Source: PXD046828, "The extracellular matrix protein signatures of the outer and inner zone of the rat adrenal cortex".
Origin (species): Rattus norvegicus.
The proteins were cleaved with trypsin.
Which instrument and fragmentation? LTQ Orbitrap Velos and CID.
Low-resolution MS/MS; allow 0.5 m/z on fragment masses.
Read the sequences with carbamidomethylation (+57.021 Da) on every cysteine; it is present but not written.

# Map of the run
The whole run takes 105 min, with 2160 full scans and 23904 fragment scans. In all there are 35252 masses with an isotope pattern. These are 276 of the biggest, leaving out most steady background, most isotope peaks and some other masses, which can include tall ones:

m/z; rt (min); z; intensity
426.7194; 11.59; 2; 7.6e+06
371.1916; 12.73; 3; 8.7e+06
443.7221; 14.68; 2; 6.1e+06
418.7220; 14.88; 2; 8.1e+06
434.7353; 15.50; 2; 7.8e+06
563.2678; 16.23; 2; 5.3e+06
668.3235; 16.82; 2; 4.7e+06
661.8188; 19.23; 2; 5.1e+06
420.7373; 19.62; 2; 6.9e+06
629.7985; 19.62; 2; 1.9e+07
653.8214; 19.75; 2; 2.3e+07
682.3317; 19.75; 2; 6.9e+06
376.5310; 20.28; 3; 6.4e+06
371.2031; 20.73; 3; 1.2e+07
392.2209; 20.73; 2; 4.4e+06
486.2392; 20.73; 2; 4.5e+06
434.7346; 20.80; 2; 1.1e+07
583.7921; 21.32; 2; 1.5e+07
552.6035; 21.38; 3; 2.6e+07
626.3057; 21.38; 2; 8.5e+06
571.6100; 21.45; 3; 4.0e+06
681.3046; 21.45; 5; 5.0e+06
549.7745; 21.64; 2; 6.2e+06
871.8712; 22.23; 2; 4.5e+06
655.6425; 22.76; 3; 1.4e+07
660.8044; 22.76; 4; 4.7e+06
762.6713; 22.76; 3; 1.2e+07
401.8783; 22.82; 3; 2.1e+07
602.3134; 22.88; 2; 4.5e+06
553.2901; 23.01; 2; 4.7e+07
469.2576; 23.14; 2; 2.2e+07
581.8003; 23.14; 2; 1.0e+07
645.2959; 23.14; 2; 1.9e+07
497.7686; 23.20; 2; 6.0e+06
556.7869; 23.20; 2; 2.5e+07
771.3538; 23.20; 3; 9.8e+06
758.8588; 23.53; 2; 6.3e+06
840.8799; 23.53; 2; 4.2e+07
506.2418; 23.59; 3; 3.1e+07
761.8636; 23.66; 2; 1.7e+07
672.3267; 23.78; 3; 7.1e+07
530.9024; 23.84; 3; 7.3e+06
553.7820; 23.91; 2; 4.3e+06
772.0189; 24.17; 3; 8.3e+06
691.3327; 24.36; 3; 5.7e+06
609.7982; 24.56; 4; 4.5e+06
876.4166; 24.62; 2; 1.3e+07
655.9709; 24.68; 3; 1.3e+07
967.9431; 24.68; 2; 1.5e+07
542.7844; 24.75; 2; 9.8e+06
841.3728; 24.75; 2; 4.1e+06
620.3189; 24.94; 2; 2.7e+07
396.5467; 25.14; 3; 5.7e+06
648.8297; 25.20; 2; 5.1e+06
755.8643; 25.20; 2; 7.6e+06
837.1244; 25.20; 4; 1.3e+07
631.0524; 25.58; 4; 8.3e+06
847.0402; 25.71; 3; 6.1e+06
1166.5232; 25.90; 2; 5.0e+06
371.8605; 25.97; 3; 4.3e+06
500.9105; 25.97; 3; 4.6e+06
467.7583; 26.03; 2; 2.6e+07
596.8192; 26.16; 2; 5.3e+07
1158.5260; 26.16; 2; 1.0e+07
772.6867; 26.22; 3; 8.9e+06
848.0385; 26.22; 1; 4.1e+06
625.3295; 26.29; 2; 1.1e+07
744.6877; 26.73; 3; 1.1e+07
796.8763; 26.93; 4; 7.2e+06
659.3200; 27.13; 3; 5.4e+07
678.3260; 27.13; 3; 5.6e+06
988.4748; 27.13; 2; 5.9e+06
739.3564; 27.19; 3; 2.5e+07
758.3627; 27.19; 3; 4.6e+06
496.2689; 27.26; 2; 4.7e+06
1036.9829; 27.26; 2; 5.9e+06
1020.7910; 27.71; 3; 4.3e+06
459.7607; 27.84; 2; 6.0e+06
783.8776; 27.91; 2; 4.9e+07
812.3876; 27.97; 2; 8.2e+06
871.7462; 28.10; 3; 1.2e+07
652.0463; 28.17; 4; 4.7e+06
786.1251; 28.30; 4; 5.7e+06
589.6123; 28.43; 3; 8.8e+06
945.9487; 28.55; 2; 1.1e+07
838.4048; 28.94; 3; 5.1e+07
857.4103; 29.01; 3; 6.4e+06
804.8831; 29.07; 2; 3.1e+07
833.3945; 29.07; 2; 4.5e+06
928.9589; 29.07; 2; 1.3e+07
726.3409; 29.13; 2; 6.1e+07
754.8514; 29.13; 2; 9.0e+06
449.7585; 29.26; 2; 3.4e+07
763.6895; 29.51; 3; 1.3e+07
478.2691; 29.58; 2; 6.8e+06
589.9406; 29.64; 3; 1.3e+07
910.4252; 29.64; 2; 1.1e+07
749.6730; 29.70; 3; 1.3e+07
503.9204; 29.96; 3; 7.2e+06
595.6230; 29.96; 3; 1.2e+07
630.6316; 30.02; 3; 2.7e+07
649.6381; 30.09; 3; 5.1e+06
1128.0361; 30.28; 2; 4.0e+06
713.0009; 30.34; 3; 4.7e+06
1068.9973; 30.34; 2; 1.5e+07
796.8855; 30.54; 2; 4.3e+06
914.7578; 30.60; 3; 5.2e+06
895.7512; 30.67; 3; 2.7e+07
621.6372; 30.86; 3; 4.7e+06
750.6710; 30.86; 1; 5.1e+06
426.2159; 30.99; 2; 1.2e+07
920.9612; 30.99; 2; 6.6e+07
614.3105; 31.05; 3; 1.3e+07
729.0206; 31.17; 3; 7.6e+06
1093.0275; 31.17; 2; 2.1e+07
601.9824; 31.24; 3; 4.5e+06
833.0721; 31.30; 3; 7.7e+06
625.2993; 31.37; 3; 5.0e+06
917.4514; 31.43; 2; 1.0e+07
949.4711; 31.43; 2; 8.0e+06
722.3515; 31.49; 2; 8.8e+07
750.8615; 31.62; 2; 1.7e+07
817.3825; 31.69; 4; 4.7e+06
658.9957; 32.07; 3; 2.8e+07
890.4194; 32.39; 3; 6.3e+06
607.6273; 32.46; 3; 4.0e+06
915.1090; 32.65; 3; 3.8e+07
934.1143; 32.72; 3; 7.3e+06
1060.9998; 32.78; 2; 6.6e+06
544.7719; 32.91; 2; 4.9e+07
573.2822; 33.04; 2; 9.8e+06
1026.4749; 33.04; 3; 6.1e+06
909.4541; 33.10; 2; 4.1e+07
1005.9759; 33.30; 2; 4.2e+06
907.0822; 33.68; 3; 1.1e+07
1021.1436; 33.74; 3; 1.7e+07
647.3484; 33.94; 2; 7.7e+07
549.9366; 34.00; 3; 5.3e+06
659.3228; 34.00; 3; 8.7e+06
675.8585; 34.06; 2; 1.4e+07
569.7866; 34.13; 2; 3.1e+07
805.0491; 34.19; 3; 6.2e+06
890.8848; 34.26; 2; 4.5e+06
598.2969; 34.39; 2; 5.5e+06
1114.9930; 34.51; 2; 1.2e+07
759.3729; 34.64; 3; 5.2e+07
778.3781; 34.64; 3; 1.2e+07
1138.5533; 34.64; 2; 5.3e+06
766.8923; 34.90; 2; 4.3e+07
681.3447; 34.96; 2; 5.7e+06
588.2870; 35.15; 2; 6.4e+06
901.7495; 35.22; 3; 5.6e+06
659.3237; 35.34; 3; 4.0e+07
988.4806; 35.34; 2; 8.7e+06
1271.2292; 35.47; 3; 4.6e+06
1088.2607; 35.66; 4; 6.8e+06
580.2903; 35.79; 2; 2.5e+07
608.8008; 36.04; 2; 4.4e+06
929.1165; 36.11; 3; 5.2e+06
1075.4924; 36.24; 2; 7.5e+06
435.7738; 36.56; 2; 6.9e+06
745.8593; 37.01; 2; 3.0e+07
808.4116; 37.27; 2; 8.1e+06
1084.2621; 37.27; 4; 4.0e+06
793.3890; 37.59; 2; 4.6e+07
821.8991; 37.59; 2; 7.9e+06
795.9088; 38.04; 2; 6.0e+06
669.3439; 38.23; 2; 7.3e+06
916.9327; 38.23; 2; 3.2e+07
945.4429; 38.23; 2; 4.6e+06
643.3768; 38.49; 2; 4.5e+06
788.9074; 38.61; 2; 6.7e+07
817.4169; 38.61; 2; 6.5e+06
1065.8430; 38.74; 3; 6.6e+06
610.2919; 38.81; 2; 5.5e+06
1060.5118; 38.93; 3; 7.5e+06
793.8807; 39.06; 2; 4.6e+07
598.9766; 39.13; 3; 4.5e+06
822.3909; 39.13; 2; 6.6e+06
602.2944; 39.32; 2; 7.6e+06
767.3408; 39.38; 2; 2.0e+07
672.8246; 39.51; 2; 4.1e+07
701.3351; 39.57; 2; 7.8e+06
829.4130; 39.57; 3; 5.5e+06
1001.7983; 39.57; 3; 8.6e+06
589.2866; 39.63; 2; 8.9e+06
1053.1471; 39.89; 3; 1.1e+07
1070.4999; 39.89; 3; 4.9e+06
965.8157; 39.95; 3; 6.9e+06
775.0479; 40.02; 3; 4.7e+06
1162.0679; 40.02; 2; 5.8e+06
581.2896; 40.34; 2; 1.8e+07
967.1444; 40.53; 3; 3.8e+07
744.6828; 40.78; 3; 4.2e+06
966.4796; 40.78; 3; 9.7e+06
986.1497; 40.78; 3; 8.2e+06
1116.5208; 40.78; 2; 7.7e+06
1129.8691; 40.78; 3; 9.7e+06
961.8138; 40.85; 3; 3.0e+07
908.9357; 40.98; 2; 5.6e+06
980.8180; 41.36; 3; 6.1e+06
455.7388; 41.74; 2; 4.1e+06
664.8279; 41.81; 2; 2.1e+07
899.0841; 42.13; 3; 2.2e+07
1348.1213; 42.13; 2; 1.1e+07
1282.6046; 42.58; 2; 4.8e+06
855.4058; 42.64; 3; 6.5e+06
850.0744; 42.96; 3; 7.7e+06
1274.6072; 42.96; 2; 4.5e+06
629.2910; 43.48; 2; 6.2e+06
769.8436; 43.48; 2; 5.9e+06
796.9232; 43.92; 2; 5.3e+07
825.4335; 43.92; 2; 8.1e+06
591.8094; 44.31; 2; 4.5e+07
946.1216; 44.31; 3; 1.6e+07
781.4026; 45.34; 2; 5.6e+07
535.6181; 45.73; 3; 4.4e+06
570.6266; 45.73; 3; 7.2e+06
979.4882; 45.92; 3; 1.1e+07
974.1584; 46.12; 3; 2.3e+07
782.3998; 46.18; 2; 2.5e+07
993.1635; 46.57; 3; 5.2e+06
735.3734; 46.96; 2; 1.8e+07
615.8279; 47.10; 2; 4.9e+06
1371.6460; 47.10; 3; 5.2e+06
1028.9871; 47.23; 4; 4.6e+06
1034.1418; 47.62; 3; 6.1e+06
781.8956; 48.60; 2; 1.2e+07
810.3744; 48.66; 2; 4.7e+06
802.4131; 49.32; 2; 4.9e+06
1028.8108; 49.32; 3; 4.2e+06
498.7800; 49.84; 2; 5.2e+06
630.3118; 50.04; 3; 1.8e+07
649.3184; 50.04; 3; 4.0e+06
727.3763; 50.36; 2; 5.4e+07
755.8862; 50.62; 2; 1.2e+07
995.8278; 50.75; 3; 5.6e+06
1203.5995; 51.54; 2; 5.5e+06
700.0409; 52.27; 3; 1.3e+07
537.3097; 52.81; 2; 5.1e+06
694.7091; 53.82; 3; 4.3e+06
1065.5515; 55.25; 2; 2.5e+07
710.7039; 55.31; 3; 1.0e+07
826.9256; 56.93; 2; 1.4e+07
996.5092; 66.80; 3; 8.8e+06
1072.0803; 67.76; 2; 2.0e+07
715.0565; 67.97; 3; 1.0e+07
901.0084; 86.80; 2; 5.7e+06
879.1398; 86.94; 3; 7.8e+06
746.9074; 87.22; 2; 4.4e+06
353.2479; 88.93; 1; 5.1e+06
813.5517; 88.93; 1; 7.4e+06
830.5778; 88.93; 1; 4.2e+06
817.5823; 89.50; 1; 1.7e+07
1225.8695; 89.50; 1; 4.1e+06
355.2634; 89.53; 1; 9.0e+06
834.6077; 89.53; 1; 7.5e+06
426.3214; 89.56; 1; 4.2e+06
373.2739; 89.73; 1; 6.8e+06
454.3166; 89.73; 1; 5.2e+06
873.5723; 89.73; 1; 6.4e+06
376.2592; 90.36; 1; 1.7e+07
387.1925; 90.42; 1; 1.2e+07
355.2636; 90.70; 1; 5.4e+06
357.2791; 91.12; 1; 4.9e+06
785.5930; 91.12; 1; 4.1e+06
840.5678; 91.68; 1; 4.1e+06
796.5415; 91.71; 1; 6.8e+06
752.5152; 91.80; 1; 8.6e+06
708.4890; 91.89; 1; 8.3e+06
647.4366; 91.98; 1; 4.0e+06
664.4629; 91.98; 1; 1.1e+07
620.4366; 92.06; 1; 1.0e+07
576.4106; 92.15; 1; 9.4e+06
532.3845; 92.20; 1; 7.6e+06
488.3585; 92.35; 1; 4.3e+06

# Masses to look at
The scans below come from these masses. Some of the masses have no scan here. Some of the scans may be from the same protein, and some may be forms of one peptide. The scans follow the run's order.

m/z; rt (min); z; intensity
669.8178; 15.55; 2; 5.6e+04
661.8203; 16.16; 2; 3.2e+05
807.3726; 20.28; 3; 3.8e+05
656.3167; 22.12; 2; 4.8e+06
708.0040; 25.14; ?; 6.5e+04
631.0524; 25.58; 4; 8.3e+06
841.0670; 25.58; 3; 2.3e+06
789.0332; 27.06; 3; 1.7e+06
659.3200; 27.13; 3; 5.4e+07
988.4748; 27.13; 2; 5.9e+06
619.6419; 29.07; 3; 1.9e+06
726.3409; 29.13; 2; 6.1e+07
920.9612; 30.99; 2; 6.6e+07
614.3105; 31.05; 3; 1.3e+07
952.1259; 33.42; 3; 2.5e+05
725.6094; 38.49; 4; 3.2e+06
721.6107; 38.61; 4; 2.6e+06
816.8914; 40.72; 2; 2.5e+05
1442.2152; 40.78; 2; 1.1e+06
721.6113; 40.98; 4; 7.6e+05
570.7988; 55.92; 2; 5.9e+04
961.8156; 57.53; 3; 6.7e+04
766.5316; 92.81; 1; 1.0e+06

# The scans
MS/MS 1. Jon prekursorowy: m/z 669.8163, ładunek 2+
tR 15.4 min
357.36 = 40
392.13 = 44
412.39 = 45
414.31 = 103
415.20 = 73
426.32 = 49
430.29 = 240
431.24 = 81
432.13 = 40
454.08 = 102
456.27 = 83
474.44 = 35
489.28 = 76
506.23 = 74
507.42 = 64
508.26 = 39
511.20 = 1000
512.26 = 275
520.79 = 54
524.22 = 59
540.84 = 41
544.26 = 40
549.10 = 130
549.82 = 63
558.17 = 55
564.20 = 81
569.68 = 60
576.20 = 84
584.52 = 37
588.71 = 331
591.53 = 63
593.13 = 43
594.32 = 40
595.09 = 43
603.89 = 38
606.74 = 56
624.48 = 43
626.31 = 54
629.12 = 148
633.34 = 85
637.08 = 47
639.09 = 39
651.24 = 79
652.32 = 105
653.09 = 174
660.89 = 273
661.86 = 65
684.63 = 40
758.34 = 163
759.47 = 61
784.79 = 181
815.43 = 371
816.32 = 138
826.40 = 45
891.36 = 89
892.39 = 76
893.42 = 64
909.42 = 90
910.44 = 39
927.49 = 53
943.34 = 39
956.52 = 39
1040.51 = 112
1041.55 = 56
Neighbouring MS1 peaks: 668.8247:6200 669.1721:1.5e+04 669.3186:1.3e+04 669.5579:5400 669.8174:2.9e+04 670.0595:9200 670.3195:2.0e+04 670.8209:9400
What it could be:
1) GPSGPQGP[Oxidation]SGAP[Oxidation]GP[Oxidation]K - 0.70
What each peak is:
* 430.29 = y4
* 758.34 = y8
* 815.43 = y9
* 1040.51 = y11
* 520.79 = y11++
* 524.22 = b6
* 909.42 = b11
* 506.23 = b6-H2O
* 564.20 = b7-NH3
* 891.36 = b11-H2O
* 660.89 = p-H2O++
* 431.24 = y4 iso1
* 759.47 = y8 iso1
* 816.32 = y9 iso1
* 910.44 = b11 iso1
* 1041.55 = y11 iso1

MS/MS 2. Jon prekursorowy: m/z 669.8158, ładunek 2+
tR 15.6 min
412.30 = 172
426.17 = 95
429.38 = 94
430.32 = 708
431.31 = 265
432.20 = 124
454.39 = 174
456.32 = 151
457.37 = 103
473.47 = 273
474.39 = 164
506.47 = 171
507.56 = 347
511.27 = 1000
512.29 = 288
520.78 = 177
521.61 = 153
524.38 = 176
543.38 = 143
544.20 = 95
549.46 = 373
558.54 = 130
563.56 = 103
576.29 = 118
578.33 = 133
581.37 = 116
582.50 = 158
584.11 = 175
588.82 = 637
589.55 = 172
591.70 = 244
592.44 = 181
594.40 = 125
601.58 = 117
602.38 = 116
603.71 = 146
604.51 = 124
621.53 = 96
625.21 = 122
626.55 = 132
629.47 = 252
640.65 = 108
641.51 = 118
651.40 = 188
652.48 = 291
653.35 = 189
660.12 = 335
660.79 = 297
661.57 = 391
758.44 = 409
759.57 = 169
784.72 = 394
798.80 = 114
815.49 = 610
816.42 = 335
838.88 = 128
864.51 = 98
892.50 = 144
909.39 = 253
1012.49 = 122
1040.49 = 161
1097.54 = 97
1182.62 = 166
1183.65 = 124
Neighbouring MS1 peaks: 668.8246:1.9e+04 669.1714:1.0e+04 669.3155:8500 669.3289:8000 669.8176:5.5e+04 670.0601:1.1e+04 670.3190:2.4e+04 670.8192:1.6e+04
What it could be:
1) GPSGPQGP[Oxidation]SGAP[Oxidation]GP[Oxidation]K - 0.70
What each peak is:
* 430.32 = y4
* 758.44 = y8
* 815.49 = y9
* 1040.49 = y11
* 1097.54 = y12
* 549.46 = y12++
* 641.51 = y14++
* 524.38 = b6
* 581.37 = b7
* 909.39 = b11
* 412.30 = y4-H2O
* 892.50 = b11-NH3
* 431.31 = y4 iso1
* 759.57 = y8 iso1
* 816.42 = y9 iso1

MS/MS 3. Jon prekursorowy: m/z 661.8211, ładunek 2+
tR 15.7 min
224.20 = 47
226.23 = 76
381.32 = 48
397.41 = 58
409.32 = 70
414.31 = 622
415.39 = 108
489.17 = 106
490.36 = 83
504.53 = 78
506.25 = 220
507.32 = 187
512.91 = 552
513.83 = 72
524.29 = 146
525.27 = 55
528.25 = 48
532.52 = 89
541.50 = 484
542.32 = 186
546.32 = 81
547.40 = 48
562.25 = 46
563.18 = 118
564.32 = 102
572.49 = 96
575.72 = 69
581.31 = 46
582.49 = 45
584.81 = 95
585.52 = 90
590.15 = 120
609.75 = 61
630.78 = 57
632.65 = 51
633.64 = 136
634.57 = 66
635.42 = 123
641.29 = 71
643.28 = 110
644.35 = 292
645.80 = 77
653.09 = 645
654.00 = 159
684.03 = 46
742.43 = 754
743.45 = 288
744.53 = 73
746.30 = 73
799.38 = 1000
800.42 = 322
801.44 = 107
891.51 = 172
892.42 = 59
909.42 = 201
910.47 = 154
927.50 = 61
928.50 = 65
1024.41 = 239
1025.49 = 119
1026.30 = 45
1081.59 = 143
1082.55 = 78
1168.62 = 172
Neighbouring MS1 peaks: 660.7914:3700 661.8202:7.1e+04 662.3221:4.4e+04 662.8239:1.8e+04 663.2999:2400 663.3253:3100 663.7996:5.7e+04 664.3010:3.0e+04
What it could be:
1) GPSGPQGP[Oxidation]SGAP[Oxidation]GPK - 0.70
What each peak is:
* 414.31 = y4
* 542.32 = y6
* 742.43 = y8
* 799.38 = y9
* 927.50 = y10
* 1024.41 = y11
* 512.91 = y11++
* 1081.59 = y12
* 541.50 = y12++
* 1168.62 = y13
* 584.81 = y13++
* 633.64 = y14++
* 524.29 = b6
* 581.31 = b7
* 909.42 = b11
* 226.23 = y2-H2O
* 224.20 = b3-H2O
* 506.25 = b6-H2O
* 891.51 = b11-H2O
* 653.09 = p-H2O++
* 415.39 = y4 iso1
* 743.45 = y8 iso1
* 800.42 = y9 iso1
* 1025.49 = y11 iso1
* 1082.55 = y12 iso1

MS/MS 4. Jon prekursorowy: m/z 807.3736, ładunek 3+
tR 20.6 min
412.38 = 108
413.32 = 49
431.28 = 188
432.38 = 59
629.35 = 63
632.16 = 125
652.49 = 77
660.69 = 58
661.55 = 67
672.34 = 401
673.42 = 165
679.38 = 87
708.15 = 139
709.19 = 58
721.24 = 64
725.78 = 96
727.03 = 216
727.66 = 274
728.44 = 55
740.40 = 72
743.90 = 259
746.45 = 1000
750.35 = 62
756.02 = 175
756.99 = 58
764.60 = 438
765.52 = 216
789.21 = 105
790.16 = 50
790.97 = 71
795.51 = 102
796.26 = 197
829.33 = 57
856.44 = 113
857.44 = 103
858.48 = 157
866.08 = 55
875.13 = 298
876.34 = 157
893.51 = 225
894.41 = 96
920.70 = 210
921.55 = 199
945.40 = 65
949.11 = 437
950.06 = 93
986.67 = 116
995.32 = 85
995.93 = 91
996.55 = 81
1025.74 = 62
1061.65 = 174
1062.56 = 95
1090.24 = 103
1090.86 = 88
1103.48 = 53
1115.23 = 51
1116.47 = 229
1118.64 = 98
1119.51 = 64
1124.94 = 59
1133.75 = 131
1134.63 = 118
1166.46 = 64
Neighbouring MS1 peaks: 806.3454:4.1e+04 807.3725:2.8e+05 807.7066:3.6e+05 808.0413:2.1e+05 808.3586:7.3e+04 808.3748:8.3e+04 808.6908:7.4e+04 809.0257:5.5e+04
What it could be:
1) GPSGPQGPSGAP[Oxidation]GP[Oxidation]KGNSGEP[Oxidation]GAP[Oxidation]GNK - 0.75
What each peak is:
* 431.28 = y4
* 672.34 = y7
* 858.48 = y9
* 945.40 = y10
* 1116.47 = y12
* 679.38 = y14++
* 764.60 = y16++
* 920.70 = y20++
* 949.11 = y21++
* 1061.65 = y23++
* 1090.24 = y24++
* 1133.75 = y25++
* 893.51 = b11
* 875.13 = b20++
* 790.97 = y17-H2O++
* 866.08 = b20-H2O++
* 986.67 = b23-H2O++
* 708.15 = y15++ or y23+++
* 432.38 = y4 iso1
* 673.42 = y7 iso1
* 894.41 = b11 iso1

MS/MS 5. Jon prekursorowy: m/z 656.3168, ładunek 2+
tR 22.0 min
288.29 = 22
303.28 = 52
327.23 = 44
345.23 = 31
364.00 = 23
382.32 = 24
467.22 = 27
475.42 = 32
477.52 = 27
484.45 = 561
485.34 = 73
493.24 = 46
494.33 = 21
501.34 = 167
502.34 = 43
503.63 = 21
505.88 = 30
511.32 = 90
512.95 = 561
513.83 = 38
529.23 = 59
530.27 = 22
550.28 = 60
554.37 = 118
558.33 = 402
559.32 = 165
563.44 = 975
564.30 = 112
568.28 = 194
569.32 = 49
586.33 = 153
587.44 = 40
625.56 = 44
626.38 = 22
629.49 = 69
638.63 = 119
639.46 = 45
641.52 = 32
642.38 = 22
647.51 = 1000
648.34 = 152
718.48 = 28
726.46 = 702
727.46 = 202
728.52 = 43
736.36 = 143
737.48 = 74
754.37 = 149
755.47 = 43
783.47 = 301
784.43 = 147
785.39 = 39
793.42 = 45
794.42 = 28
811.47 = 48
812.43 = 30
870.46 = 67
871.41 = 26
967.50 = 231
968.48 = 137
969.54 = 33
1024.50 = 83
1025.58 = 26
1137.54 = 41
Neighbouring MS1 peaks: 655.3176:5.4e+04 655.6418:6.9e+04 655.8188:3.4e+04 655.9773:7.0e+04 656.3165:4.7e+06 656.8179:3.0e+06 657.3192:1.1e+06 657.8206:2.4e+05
What it could be:
1) GETGPSGPAGPTGAR - 0.99
What each peak is:
* 303.28 = y3
* 501.34 = y5
* 558.33 = y6
* 629.49 = y7
* 726.46 = y8
* 783.47 = y9
* 870.46 = y10
* 967.50 = y11
* 484.45 = y11++
* 1024.50 = y12
* 512.95 = y12++
* 563.44 = y13++
* 288.29 = b3
* 345.23 = b4
* 529.23 = b6
* 586.33 = b7
* 754.37 = b9
* 811.47 = b10
* 1137.54 = b14
* 554.37 = y13-H2O++
* 327.23 = b4-H2O
* 511.32 = b6-H2O
* 568.28 = b7-H2O
* 736.36 = b9-H2O
* 793.42 = b10-H2O
* 647.51 = p-H2O++
* 502.34 = y5 iso1
* 530.27 = b6 iso1
* 559.32 = y6 iso1
* 569.32 = b7-H2O iso1
* 587.44 = b7 iso1
* 727.46 = y8 iso1
* 737.48 = b9-H2O iso1
* 755.47 = b9 iso1
* 784.43 = y9 iso1
* 794.42 = b10-H2O iso1
* 812.43 = b10 iso1
* 871.41 = y10 iso1
* 968.48 = y11 iso1
* 1025.58 = y12 iso1

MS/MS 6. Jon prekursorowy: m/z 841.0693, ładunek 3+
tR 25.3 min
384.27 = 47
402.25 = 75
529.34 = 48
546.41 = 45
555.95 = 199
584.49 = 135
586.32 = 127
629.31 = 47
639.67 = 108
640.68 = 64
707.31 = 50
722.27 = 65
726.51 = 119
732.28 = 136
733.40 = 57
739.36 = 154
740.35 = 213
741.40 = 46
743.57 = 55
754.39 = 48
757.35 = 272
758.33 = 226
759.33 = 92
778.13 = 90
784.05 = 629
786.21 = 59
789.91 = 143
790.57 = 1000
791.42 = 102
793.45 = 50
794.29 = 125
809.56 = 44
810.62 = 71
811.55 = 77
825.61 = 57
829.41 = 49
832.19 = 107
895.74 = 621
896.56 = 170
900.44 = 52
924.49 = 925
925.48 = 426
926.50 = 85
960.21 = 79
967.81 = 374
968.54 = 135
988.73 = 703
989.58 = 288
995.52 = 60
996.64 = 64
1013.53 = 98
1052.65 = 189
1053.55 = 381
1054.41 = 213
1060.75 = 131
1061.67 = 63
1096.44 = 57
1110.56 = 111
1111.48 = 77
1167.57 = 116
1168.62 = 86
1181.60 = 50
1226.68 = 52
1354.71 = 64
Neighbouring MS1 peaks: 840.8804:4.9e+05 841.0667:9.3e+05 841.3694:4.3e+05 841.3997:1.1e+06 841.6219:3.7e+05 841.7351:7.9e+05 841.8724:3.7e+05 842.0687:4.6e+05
What it could be: no confident match

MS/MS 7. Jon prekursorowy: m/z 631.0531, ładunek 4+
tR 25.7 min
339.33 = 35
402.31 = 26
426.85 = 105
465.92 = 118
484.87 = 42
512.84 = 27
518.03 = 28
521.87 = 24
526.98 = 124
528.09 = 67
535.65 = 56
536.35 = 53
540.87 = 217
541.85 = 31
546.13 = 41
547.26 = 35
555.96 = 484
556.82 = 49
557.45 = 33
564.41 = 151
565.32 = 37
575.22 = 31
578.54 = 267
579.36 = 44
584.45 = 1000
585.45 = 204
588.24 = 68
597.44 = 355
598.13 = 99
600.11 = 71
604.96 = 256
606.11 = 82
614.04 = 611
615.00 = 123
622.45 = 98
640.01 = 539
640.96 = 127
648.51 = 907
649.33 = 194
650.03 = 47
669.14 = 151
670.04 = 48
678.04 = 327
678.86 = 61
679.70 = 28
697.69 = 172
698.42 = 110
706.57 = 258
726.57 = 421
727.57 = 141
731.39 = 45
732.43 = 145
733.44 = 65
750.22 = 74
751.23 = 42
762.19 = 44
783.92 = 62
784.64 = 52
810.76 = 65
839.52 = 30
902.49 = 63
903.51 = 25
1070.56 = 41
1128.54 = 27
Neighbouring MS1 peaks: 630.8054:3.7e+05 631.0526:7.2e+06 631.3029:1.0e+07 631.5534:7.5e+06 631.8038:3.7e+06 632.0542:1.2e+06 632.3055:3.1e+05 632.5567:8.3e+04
What it could be:
1) GDTGAKGEP[Oxidation]GP[Oxidation]AGVQGPP[Oxidation]GPAGEEGKR - 0.65
What each peak is:
* 584.45 = y12++
* 648.51 = y13++
* 465.92 = y14+++
* 726.57 = y15++
* 402.31 = b5
* 1070.56 = b12
* 564.41 = b13++
* 614.04 = b14++
* 678.04 = b15++
* 706.57 = b16++
* 604.96 = b14-H2O++

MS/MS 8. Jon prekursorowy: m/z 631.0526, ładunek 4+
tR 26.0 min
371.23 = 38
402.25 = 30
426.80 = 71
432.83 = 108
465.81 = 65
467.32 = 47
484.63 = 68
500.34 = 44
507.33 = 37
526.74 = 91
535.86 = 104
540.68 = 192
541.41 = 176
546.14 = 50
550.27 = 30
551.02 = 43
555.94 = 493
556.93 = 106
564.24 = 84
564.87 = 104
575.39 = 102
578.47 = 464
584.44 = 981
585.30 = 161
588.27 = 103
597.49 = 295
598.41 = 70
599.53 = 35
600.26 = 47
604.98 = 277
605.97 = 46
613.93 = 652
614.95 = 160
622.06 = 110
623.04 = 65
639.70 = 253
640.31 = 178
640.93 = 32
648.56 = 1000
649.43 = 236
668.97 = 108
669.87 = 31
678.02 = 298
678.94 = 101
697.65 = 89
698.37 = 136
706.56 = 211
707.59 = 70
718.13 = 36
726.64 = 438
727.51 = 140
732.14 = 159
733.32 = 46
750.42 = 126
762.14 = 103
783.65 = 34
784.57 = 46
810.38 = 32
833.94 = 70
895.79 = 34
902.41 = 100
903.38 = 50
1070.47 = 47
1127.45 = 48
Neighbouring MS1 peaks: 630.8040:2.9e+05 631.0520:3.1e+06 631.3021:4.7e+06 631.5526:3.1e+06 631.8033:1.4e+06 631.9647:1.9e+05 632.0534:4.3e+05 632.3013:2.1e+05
What it could be:
1) GDTGAKGEP[Oxidation]GP[Oxidation]AGVQGPP[Oxidation]GPAGEEGKR - 0.35
What each peak is:
* 507.33 = y10++
* 584.44 = y12++
* 648.56 = y13++
* 432.83 = y13+++
* 726.64 = y15++
* 762.14 = y16++
* 750.42 = y24+++
* 402.25 = b5
* 500.34 = b11++
* 1070.47 = b12
* 535.86 = b12++
* 1127.45 = b13
* 564.24 = b13++
* 613.93 = b14++
* 678.02 = b15++
* 706.56 = b16++
* 600.26 = y5-H2O
* 604.98 = b14-H2O++
* 668.97 = b15-H2O++
* 555.94 = y11++ or b13-NH3++

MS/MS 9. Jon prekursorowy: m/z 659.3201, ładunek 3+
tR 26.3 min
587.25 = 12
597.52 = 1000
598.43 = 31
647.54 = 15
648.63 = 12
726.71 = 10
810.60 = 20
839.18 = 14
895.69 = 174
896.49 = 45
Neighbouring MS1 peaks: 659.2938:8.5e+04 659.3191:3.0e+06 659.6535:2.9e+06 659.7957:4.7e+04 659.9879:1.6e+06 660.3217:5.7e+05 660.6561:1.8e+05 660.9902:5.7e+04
What it could be:
1) GEP[Oxidation]GPAGVQGPP[Oxidation]GPAGEEGKR - 0.35
What each peak is:
* 810.60 = y17++
* 895.69 = y19++
* 597.52 = y19+++

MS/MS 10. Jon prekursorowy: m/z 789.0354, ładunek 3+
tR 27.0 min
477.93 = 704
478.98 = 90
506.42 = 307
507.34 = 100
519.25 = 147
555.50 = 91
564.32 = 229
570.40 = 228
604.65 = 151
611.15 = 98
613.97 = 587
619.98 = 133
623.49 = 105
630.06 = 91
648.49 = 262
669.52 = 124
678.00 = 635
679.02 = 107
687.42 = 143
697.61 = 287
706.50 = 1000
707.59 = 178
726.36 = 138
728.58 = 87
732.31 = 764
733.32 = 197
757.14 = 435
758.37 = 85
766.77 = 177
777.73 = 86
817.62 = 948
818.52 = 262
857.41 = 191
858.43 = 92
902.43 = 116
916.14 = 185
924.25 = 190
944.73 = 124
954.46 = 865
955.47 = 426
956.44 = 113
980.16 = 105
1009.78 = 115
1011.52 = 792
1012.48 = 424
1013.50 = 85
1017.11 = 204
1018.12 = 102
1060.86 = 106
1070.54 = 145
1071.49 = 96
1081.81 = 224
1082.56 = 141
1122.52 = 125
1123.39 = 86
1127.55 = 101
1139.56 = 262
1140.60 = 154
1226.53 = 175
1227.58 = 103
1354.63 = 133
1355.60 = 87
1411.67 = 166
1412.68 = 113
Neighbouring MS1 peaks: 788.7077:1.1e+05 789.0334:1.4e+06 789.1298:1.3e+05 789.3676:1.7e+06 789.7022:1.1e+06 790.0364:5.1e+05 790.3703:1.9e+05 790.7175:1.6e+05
What it could be: unassigned

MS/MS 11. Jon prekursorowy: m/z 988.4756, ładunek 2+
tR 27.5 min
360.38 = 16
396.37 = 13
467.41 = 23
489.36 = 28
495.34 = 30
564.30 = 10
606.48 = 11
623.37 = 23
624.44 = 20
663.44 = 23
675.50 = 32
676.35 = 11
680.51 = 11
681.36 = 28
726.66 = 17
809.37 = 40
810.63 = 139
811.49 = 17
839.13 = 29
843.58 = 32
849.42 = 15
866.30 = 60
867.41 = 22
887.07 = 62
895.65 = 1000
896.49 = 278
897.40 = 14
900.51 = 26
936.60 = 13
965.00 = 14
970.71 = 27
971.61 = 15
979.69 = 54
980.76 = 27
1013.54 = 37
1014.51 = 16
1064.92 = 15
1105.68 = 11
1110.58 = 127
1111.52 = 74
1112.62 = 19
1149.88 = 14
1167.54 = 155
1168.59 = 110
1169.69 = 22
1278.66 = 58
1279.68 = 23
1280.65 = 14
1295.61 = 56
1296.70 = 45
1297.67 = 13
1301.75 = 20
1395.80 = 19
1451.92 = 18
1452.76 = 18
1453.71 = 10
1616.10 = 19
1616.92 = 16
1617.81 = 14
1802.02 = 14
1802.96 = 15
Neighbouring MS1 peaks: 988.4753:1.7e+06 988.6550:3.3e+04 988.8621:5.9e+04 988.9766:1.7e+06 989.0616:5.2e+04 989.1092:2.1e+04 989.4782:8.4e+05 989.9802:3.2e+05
What it could be:
1) GEP[Oxidation]GPAGVQGPP[Oxidation]GPAGEEGKR - 0.70
What each peak is:
* 489.36 = y4
* 675.50 = y6
* 843.58 = y8
* 900.51 = y9
* 1013.54 = y10
* 1110.58 = y11
* 1167.54 = y12
* 1295.61 = y13
* 810.63 = y17++
* 839.13 = y18++
* 895.65 = y19++
* 681.36 = b8
* 809.37 = b9
* 866.30 = b10
* 1278.66 = y13-NH3
* 564.30 = b7-H2O
* 663.44 = b8-H2O
* 979.69 = p-H2O++
* 676.35 = y6 iso1
* 867.41 = b10 iso1
* 1014.51 = y10 iso1
* 1111.52 = y11 iso1
* 1168.59 = y12 iso1
* 1279.68 = y13-NH3 iso1
* 1296.70 = y13 iso1

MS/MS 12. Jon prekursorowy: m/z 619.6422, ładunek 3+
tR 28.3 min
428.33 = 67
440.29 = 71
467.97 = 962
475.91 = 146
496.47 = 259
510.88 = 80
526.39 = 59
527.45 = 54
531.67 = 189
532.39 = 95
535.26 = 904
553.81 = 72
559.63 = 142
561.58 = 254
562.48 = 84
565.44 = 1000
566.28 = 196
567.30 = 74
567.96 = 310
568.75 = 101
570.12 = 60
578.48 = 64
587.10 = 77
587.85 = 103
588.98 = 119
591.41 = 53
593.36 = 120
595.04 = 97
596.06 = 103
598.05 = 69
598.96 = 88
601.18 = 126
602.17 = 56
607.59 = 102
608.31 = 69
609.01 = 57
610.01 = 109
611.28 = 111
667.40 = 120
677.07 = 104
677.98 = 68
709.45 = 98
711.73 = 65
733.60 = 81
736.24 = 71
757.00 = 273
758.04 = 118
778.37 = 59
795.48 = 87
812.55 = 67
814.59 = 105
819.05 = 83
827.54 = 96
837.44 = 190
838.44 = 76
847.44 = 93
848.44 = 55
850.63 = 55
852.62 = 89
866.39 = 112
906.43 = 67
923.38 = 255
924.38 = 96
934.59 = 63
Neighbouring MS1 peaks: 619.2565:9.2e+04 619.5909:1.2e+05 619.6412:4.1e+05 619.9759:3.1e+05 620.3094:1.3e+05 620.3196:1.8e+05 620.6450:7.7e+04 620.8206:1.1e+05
What it could be:
1) VGP[Oxidation]P[Oxidation]GPSGNAGPP[Oxidation]GPP[Oxidation]GPVGK - 0.25
2) VGPP[Oxidation]GP[Oxidation]SGNAGPP[Oxidation]GPP[Oxidation]GPVGK - 0.10
What each peak is, taking the likeliest candidate:
* 667.40 = y7
* 837.44 = y9
* 934.59 = y10
* 467.97 = y10++
* 496.47 = y11++
* 531.67 = y12++
* 588.98 = y13++
* 709.45 = y16++
* 795.48 = b9
* 866.39 = b10
* 923.38 = b11
* 510.88 = b12++
* 596.06 = b14++
* 827.54 = b19++
* 838.44 = y9 iso1
* 924.38 = b11 iso1

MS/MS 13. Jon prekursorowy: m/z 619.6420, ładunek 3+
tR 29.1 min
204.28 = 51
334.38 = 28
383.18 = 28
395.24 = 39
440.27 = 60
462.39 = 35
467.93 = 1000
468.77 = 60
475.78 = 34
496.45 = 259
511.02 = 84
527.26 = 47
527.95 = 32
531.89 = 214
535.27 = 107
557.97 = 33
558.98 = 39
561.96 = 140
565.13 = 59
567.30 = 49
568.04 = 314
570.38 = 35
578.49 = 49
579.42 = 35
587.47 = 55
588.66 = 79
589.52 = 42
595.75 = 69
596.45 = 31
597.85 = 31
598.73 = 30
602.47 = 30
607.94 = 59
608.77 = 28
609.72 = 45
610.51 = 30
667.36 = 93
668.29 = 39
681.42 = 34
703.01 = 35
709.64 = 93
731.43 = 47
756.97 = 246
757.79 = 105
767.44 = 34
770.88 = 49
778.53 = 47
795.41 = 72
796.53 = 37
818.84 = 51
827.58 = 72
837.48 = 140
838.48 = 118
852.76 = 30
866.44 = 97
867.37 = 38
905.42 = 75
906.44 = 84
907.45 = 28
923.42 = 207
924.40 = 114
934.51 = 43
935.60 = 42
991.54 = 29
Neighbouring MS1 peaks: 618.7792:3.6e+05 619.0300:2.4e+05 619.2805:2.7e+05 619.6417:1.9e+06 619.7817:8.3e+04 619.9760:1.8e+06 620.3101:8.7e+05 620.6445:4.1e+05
What it could be:
1) VGP[Oxidation]P[Oxidation]GPSGNAGPP[Oxidation]GPP[Oxidation]GPVGK - 0.60
2) VGPP[Oxidation]GP[Oxidation]SGNAGPP[Oxidation]GPP[Oxidation]GPVGK - 0.05
What each peak is, taking the likeliest candidate:
* 204.28 = y2
* 570.38 = y6
* 667.36 = y7
* 837.48 = y9
* 934.51 = y10
* 467.93 = y10++
* 991.54 = y11
* 496.45 = y11++
* 531.89 = y12++
* 709.64 = y16++
* 383.18 = b4
* 681.42 = b8
* 795.41 = b9
* 866.44 = b10
* 923.42 = b11
* 511.02 = b12++
* 567.30 = b13++
* 905.42 = b11-H2O
* 906.44 = b11-NH3
* 668.29 = y7 iso1
* 796.53 = b9 iso1
* 867.37 = b10 iso1
* 907.45 = b11-NH3 iso1
* 924.40 = b11 iso1

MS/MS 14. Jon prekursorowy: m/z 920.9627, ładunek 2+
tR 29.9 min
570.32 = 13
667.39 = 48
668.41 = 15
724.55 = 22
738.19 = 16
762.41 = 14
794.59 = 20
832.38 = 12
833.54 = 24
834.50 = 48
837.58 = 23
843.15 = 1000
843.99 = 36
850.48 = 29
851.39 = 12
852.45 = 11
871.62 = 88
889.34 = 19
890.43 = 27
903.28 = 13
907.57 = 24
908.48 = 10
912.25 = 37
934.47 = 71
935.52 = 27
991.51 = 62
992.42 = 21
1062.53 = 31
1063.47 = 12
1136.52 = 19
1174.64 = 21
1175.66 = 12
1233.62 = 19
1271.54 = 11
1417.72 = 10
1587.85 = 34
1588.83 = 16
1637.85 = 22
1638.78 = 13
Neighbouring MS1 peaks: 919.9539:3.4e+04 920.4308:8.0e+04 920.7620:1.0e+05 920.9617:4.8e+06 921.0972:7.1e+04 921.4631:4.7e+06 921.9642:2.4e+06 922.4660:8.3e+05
What it could be:
1) VGPP[Oxidation]GPSGNAGPP[Oxidation]GPP[Oxidation]GPVGK - 0.70
What each peak is:
* 667.39 = y7
* 724.55 = y8
* 837.58 = y9
* 934.47 = y10
* 991.51 = y11
* 1062.53 = y12
* 1587.85 = y18
* 843.15 = y19++
* 871.62 = y20++
* 850.48 = b10
* 907.57 = b11
* 1174.64 = b14
* 1637.85 = b19
* 833.54 = b10-NH3
* 890.43 = b11-NH3
* 912.25 = p-H2O++
* 668.41 = y7 iso1
* 851.39 = b10 iso1
* 908.48 = b11 iso1
* 935.52 = y10 iso1
* 992.42 = y11 iso1
* 1063.47 = y12 iso1
* 1175.66 = b14 iso1
* 1588.83 = y18 iso1
* 1638.78 = b19 iso1

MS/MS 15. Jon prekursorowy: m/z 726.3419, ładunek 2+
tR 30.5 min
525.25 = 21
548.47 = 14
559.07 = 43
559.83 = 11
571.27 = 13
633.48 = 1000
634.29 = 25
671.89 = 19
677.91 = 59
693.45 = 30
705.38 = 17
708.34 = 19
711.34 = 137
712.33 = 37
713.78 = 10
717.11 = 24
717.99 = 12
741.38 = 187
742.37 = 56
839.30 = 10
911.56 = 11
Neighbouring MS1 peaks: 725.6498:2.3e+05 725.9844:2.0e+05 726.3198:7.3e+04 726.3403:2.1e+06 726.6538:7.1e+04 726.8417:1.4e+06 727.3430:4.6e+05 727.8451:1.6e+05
What it could be:
1) GEP[Oxidation]GPSGLP[Oxidation]GPP[Oxidation]GER - 0.35
What each peak is:
* 741.38 = y7
* 633.48 = y13++
* 711.34 = b8
* 693.45 = b8-H2O
* 712.33 = b8 iso1
* 742.37 = y7 iso1

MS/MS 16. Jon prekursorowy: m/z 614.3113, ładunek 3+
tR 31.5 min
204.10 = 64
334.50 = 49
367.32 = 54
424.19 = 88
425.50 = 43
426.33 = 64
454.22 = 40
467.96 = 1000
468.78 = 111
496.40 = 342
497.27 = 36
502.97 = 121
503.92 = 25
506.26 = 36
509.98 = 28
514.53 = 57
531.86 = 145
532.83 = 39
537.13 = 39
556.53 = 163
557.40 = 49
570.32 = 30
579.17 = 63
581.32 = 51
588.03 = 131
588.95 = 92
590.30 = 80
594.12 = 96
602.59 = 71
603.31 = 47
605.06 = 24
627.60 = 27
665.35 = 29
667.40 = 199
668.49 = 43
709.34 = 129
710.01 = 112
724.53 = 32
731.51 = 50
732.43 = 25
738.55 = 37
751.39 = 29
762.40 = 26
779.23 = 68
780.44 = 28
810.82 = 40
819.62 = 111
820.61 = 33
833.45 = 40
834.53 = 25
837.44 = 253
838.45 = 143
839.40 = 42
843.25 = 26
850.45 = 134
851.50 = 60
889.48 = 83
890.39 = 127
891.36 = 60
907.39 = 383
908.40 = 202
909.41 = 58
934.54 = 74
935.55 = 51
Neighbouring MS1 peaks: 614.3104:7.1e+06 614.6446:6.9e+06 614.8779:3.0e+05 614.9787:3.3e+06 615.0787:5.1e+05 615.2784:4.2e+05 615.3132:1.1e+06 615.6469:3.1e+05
What it could be:
1) VGPP[Oxidation]GPSGNAGPP[Oxidation]GPP[Oxidation]GPVGK - 0.65
What each peak is:
* 204.10 = y2
* 570.32 = y6
* 667.40 = y7
* 724.53 = y8
* 837.44 = y9
* 934.54 = y10
* 467.96 = y10++
* 496.40 = y11++
* 531.86 = y12++
* 709.34 = y16++
* 367.32 = b4
* 424.19 = b5
* 665.35 = b8
* 850.45 = b10
* 907.39 = b11
* 454.22 = b11++
* 502.97 = b12++
* 588.03 = b14++
* 819.62 = b19++
* 590.30 = b7-H2O
* 889.48 = b11-H2O
* 890.39 = b11-NH3
* 668.49 = y7 iso1
* 838.45 = y9 iso1
* 851.50 = b10 iso1
* 891.36 = b11-NH3 iso1
* 908.40 = b11 iso1
* 935.55 = y10 iso1

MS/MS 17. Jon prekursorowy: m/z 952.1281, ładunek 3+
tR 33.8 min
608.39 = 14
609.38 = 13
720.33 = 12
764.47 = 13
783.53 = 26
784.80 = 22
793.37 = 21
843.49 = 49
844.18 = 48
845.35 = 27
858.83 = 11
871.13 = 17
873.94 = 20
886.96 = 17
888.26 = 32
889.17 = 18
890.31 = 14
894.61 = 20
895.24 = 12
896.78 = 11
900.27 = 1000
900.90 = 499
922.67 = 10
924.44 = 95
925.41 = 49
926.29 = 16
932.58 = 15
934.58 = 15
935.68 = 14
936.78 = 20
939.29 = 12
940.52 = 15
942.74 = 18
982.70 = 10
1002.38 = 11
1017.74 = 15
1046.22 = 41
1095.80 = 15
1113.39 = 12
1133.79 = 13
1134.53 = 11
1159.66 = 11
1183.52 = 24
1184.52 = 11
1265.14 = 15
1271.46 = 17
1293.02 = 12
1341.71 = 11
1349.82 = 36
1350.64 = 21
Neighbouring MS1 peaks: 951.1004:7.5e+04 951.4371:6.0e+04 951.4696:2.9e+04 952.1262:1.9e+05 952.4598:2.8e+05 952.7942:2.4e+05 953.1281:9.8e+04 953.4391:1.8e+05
What it could be:
1) GVP[Oxidation]GPP[Oxidation]GAVGPAGKDGEAGAQGAP[Oxidation]GPAGPAGER - 0.25
2) GVP[Oxidation]GPP[Oxidation]GAVGP[Oxidation]AGKDGEAGAQGAPGPAGPAGER - 0.05
What each peak is, taking the likeliest candidate:
* 924.44 = y10
* 783.53 = y18++
* 1046.22 = y24++
* 843.49 = y29+++
* 1349.82 = y31++
* 900.27 = y31+++
* 925.41 = y10 iso1

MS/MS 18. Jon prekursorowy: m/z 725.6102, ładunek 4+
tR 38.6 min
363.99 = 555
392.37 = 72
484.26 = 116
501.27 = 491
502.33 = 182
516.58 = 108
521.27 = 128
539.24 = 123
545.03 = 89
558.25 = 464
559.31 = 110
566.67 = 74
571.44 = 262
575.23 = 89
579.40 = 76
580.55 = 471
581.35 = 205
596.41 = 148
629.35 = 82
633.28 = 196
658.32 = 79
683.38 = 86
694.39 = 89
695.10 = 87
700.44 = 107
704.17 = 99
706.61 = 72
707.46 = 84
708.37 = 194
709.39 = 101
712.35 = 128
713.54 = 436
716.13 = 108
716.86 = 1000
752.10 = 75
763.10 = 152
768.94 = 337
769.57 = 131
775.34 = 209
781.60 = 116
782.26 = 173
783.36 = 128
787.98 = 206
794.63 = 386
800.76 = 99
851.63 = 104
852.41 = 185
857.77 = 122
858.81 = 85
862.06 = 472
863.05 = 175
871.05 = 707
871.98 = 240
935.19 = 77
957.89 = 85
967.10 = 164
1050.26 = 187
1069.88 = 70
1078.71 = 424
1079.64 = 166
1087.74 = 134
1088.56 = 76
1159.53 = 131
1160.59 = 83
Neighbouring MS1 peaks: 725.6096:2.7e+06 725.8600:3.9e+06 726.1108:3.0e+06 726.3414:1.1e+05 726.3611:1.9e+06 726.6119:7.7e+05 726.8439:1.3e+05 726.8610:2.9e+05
What it could be:
1) GLTGPIGPP[Oxidation]GPAGAP[Oxidation]GDKGETGP[Oxidation]SGPAGPTGAR - 0.35
What each peak is:
* 501.27 = y5
* 558.25 = y6
* 629.35 = y7
* 363.99 = y8++
* 392.37 = y9++
* 871.05 = y19++
* 935.19 = y21++
* 768.94 = y26+++
* 787.98 = y27+++
* 539.24 = b6
* 596.41 = b7
* 1159.53 = b14
* 1087.74 = b25++
* 484.26 = y5-NH3
* 708.37 = y8-H2O
* 1078.71 = b25-H2O++
* 502.33 = y5 iso1
* 559.31 = y6 iso1
* 709.39 = y8-H2O iso1
* 1160.59 = b14 iso1

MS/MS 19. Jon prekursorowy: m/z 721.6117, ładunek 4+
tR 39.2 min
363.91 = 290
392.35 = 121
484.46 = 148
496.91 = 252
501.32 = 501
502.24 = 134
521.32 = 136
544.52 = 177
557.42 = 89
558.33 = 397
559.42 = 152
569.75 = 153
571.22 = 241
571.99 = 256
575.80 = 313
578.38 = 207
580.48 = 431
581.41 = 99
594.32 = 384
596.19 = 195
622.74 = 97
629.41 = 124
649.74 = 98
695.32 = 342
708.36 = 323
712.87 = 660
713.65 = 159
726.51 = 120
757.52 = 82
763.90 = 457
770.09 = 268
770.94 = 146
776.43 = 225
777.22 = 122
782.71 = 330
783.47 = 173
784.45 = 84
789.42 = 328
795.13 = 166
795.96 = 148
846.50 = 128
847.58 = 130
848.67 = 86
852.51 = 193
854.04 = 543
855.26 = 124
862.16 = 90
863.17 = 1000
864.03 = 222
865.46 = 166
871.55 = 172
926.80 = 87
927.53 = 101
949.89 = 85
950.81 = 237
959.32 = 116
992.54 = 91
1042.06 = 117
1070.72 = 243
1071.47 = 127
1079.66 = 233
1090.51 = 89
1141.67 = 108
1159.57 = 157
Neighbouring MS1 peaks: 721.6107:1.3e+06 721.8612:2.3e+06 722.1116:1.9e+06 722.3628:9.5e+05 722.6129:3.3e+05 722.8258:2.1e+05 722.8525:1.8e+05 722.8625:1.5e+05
What it could be:
1) GLTGPIGPP[Oxidation]GPAGAP[Oxidation]GDKGETGPSGPAGPTGAR - 0.25
2) GLTGPIGPPGP[Oxidation]AGAP[Oxidation]GDKGETGPSGPAGPTGAR - 0.10
What each peak is, taking the likeliest candidate:
* 501.32 = y5
* 558.33 = y6
* 629.41 = y7
* 726.51 = y8
* 392.35 = y9++
* 863.17 = y19++
* 575.80 = y19+++
* 926.80 = y21++
* 782.71 = y27+++
* 596.19 = b7
* 1159.57 = b14
* 580.48 = b14++
* 959.32 = b22++
* 1079.66 = b25++
* 521.32 = b6-H2O
* 578.38 = b7-H2O
* 502.24 = y5 iso1
* 559.42 = y6 iso1

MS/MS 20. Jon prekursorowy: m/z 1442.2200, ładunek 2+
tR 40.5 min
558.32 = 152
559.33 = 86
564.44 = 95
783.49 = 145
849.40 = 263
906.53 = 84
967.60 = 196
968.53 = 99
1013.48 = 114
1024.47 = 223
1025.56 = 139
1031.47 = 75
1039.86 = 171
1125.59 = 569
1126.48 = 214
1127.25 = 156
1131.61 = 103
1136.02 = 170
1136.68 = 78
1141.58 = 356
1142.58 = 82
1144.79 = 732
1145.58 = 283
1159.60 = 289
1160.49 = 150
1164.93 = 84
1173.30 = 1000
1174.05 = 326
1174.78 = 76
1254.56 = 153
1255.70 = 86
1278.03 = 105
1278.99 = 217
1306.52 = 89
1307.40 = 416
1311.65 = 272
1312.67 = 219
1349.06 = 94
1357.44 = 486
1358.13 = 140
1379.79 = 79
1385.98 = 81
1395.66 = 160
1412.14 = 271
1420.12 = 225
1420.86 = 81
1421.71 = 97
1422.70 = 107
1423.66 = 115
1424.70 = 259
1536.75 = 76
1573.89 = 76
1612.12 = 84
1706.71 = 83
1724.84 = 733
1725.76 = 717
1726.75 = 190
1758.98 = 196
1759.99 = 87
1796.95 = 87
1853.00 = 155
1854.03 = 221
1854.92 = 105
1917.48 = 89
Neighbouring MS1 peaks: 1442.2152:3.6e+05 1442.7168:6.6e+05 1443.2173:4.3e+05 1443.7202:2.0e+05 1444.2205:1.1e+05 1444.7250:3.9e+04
Compared with scan 5, this peptide measures about 1571.81 Da heavier. Recurring here: that scan's y6, y9, y11 and y12.
What it could be:
1) GLTGPIGPP[Oxidation]GPAGAP[Oxidation]GDKGETGPSGPAGPTGAR - 0.65
What each peak is:
* 558.32 = y6
* 783.49 = y9
* 967.60 = y11
* 1024.47 = y12
* 1125.59 = y13
* 1254.56 = y14
* 1311.65 = y15
* 1724.84 = y19
* 1853.00 = y21
* 1144.79 = y26++
* 1173.30 = y27++
* 1357.44 = y31++
* 1031.47 = b12
* 1159.60 = b14
* 1758.98 = b20
* 1421.71 = y16-H2O
* 1422.70 = y16-NH3
* 1536.75 = y17-H2O
* 1013.48 = b12-H2O
* 1141.58 = b14-H2O
* 1131.61 = a14
* 968.53 = y11 iso1
* 1025.56 = y12 iso1
* 1126.48 = y13 iso1
* 1142.58 = b14-H2O iso1
* 1160.49 = b14 iso1
* 1255.70 = y14 iso1
* 1312.67 = y15 iso1
* 1423.66 = y16-NH3 iso1
* 1725.76 = y19 iso1
* 1759.99 = b20 iso1
* 1854.03 = y21 iso1

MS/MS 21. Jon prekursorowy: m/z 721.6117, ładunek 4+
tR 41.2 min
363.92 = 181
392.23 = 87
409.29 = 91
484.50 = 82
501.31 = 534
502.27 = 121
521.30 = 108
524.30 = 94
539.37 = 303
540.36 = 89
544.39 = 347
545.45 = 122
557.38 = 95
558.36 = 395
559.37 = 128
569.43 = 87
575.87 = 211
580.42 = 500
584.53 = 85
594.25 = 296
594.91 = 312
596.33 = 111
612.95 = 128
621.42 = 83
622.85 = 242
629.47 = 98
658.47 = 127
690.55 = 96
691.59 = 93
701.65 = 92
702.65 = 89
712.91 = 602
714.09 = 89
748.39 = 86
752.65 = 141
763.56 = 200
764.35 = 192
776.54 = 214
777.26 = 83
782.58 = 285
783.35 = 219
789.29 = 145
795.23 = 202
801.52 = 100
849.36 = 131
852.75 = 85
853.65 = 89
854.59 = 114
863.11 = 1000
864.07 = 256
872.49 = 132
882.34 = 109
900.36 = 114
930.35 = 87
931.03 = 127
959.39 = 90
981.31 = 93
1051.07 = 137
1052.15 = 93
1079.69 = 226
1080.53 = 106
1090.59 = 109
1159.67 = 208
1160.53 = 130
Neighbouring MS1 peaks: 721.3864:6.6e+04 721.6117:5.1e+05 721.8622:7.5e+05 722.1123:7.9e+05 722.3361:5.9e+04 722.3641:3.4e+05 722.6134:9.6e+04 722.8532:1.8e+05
What it could be:
1) GLTGPIGPP[Oxidation]GPAGAP[Oxidation]GDKGETGPSGPAGPTGAR - 0.20
2) GLTGPIGPPGP[Oxidation]AGAP[Oxidation]GDKGETGPSGPAGPTGAR - 0.15
What each peak is, taking the likeliest candidate:
* 501.31 = y5
* 558.36 = y6
* 629.47 = y7
* 363.92 = y8++
* 392.23 = y9++
* 863.11 = y19++
* 539.37 = b6
* 596.33 = b7
* 1159.67 = b14
* 580.42 = b14++
* 1051.07 = b24++
* 1079.69 = b25++
* 521.30 = b6-H2O
* 502.27 = y5 iso1
* 559.37 = y6 iso1
* 1160.53 = b14 iso1

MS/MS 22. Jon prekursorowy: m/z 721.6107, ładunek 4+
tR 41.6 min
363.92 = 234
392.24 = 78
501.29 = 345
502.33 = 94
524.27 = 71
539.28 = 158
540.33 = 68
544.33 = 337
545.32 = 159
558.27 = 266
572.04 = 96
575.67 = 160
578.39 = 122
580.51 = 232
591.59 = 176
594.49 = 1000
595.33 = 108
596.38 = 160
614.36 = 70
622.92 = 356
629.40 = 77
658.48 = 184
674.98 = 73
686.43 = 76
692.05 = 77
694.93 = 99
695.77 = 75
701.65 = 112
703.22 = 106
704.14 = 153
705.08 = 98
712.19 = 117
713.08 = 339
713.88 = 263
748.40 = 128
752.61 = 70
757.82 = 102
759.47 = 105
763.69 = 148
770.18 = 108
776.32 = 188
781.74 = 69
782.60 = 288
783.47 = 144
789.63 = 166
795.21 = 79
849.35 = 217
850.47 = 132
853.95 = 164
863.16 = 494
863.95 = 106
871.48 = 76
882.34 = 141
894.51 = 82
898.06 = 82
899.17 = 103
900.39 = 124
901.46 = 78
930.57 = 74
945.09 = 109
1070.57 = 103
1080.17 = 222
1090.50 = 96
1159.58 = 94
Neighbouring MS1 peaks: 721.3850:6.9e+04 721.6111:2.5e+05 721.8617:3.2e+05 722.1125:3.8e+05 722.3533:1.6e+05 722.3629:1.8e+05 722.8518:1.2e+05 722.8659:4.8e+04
What it could be:
1) GLTGPIGPP[Oxidation]GPAGAP[Oxidation]GDKGETGPSGPAGPTGAR - 0.20
2) GLTGPIGPPGP[Oxidation]AGAP[Oxidation]GDKGETGPSGPAGPTGAR - 0.15
What each peak is, taking the likeliest candidate:
* 501.29 = y5
* 558.27 = y6
* 629.40 = y7
* 363.92 = y8++
* 392.24 = y9++
* 863.16 = y19++
* 763.69 = y26+++
* 539.28 = b6
* 596.38 = b7
* 1159.58 = b14
* 930.57 = b21++
* 1070.57 = b13-H2O or b25-H2O++
* 502.33 = y5 iso1

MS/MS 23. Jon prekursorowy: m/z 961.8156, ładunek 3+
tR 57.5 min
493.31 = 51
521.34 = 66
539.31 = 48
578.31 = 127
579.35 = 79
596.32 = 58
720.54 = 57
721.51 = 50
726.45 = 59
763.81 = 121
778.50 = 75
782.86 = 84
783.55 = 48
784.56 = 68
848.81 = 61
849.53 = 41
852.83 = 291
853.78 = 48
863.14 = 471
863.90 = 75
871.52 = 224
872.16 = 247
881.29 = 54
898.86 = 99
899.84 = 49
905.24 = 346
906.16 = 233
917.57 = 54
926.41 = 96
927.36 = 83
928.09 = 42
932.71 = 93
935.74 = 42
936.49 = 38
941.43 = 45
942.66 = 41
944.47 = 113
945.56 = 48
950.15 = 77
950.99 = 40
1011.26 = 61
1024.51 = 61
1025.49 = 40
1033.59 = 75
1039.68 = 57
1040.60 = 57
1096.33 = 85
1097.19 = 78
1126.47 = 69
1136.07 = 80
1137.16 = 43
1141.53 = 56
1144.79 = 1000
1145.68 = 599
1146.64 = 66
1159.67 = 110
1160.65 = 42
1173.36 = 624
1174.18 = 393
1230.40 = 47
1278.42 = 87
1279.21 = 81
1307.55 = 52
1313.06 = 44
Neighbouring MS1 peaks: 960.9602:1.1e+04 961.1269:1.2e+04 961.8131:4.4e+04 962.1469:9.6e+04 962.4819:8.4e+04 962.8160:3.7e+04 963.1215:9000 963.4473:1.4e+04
What it could be:
1) GLTGPIGPP[Oxidation]GPAGAP[Oxidation]GDKGETGPSGPAGPTGAR - 0.25
2) GLTGPIGPPGP[Oxidation]AGAP[Oxidation]GDKGETGPSGPAGPTGAR - 0.05
What each peak is, taking the likeliest candidate:
* 726.45 = y8
* 783.55 = y9
* 1024.51 = y12
* 720.54 = y16++
* 863.14 = y19++
* 898.86 = y20++
* 1039.68 = y24++
* 1096.33 = y25++
* 1144.79 = y26++
* 763.81 = y26+++
* 1173.36 = y27++
* 1278.42 = y29++
* 852.83 = y29+++
* 905.24 = y31+++
* 539.31 = b6
* 596.32 = b7
* 1159.67 = b14
* 521.34 = b6-H2O
* 578.31 = b7-H2O
* 1025.49 = y12 iso1
* 1160.65 = b14 iso1

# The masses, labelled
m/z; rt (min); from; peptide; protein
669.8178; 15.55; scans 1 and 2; GPSGPQGP[Oxidation]SGAP[Oxidation]GP[Oxidation]K (uncertain); Col1a1, if the peptide is right
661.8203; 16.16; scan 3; GPSGPQGP[Oxidation]SGAP[Oxidation]GPK (uncertain); Col1a1, if the peptide is right
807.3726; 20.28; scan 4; GPSGPQGPSGAP[Oxidation]GP[Oxidation]KGNSGEP[Oxidation]GAP[Oxidation]GNK (uncertain); Col1a1, if the peptide is right
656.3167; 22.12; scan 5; GETGPSGPAGPTGAR; Col1a1
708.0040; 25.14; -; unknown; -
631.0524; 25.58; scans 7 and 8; GDTGAKGEP[Oxidation]GP[Oxidation]AGVQGPP[Oxidation]GPAGEEGKR (uncertain); Col1a1, if the peptide is right
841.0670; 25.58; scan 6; unknown; -
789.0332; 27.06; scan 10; unknown; -
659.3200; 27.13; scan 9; GEP[Oxidation]GPAGVQGPP[Oxidation]GPAGEEGKR (only a guess); Col1a1, if the peptide is right
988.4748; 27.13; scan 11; GEP[Oxidation]GPAGVQGPP[Oxidation]GPAGEEGKR (uncertain); Col1a1, if the peptide is right
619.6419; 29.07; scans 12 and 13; VGP[Oxidation]P[Oxidation]GPSGNAGPP[Oxidation]GPP[Oxidation]GPVGK (uncertain); Col1a1, if the peptide is right
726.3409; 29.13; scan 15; GEP[Oxidation]GPSGLP[Oxidation]GPP[Oxidation]GER (only a guess); Col1a1, if the peptide is right
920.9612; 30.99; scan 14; VGPP[Oxidation]GPSGNAGPP[Oxidation]GPP[Oxidation]GPVGK (uncertain); Col1a1, if the peptide is right
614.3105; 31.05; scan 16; VGPP[Oxidation]GPSGNAGPP[Oxidation]GPP[Oxidation]GPVGK (uncertain); Col1a1, if the peptide is right
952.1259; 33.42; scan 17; GVP[Oxidation]GPP[Oxidation]GAVGPAGKDGEAGAQGAP[Oxidation]GPAGPAGER (only a guess); Col1a1, if the peptide is right
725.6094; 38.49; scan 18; GLTGPIGPP[Oxidation]GPAGAP[Oxidation]GDKGETGP[Oxidation]SGPAGPTGAR (only a guess); Col1a1, if the peptide is right
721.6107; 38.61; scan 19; GLTGPIGPP[Oxidation]GPAGAP[Oxidation]GDKGETGPSGPAGPTGAR (only a guess); Col1a1, if the peptide is right
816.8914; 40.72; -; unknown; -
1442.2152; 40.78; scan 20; GLTGPIGPP[Oxidation]GPAGAP[Oxidation]GDKGETGPSGPAGPTGAR (uncertain); Col1a1, if the peptide is right
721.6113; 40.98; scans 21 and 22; GLTGPIGPP[Oxidation]GPAGAP[Oxidation]GDKGETGPSGPAGPTGAR (only a guess); Col1a1, if the peptide is right
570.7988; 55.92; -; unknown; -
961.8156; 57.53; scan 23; GLTGPIGPP[Oxidation]GPAGAP[Oxidation]GDKGETGPSGPAGPTGAR (only a guess); Col1a1, if the peptide is right
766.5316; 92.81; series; probably a PEG-type polymer or detergent, one of a series 44.026 Da apart in neutral mass; -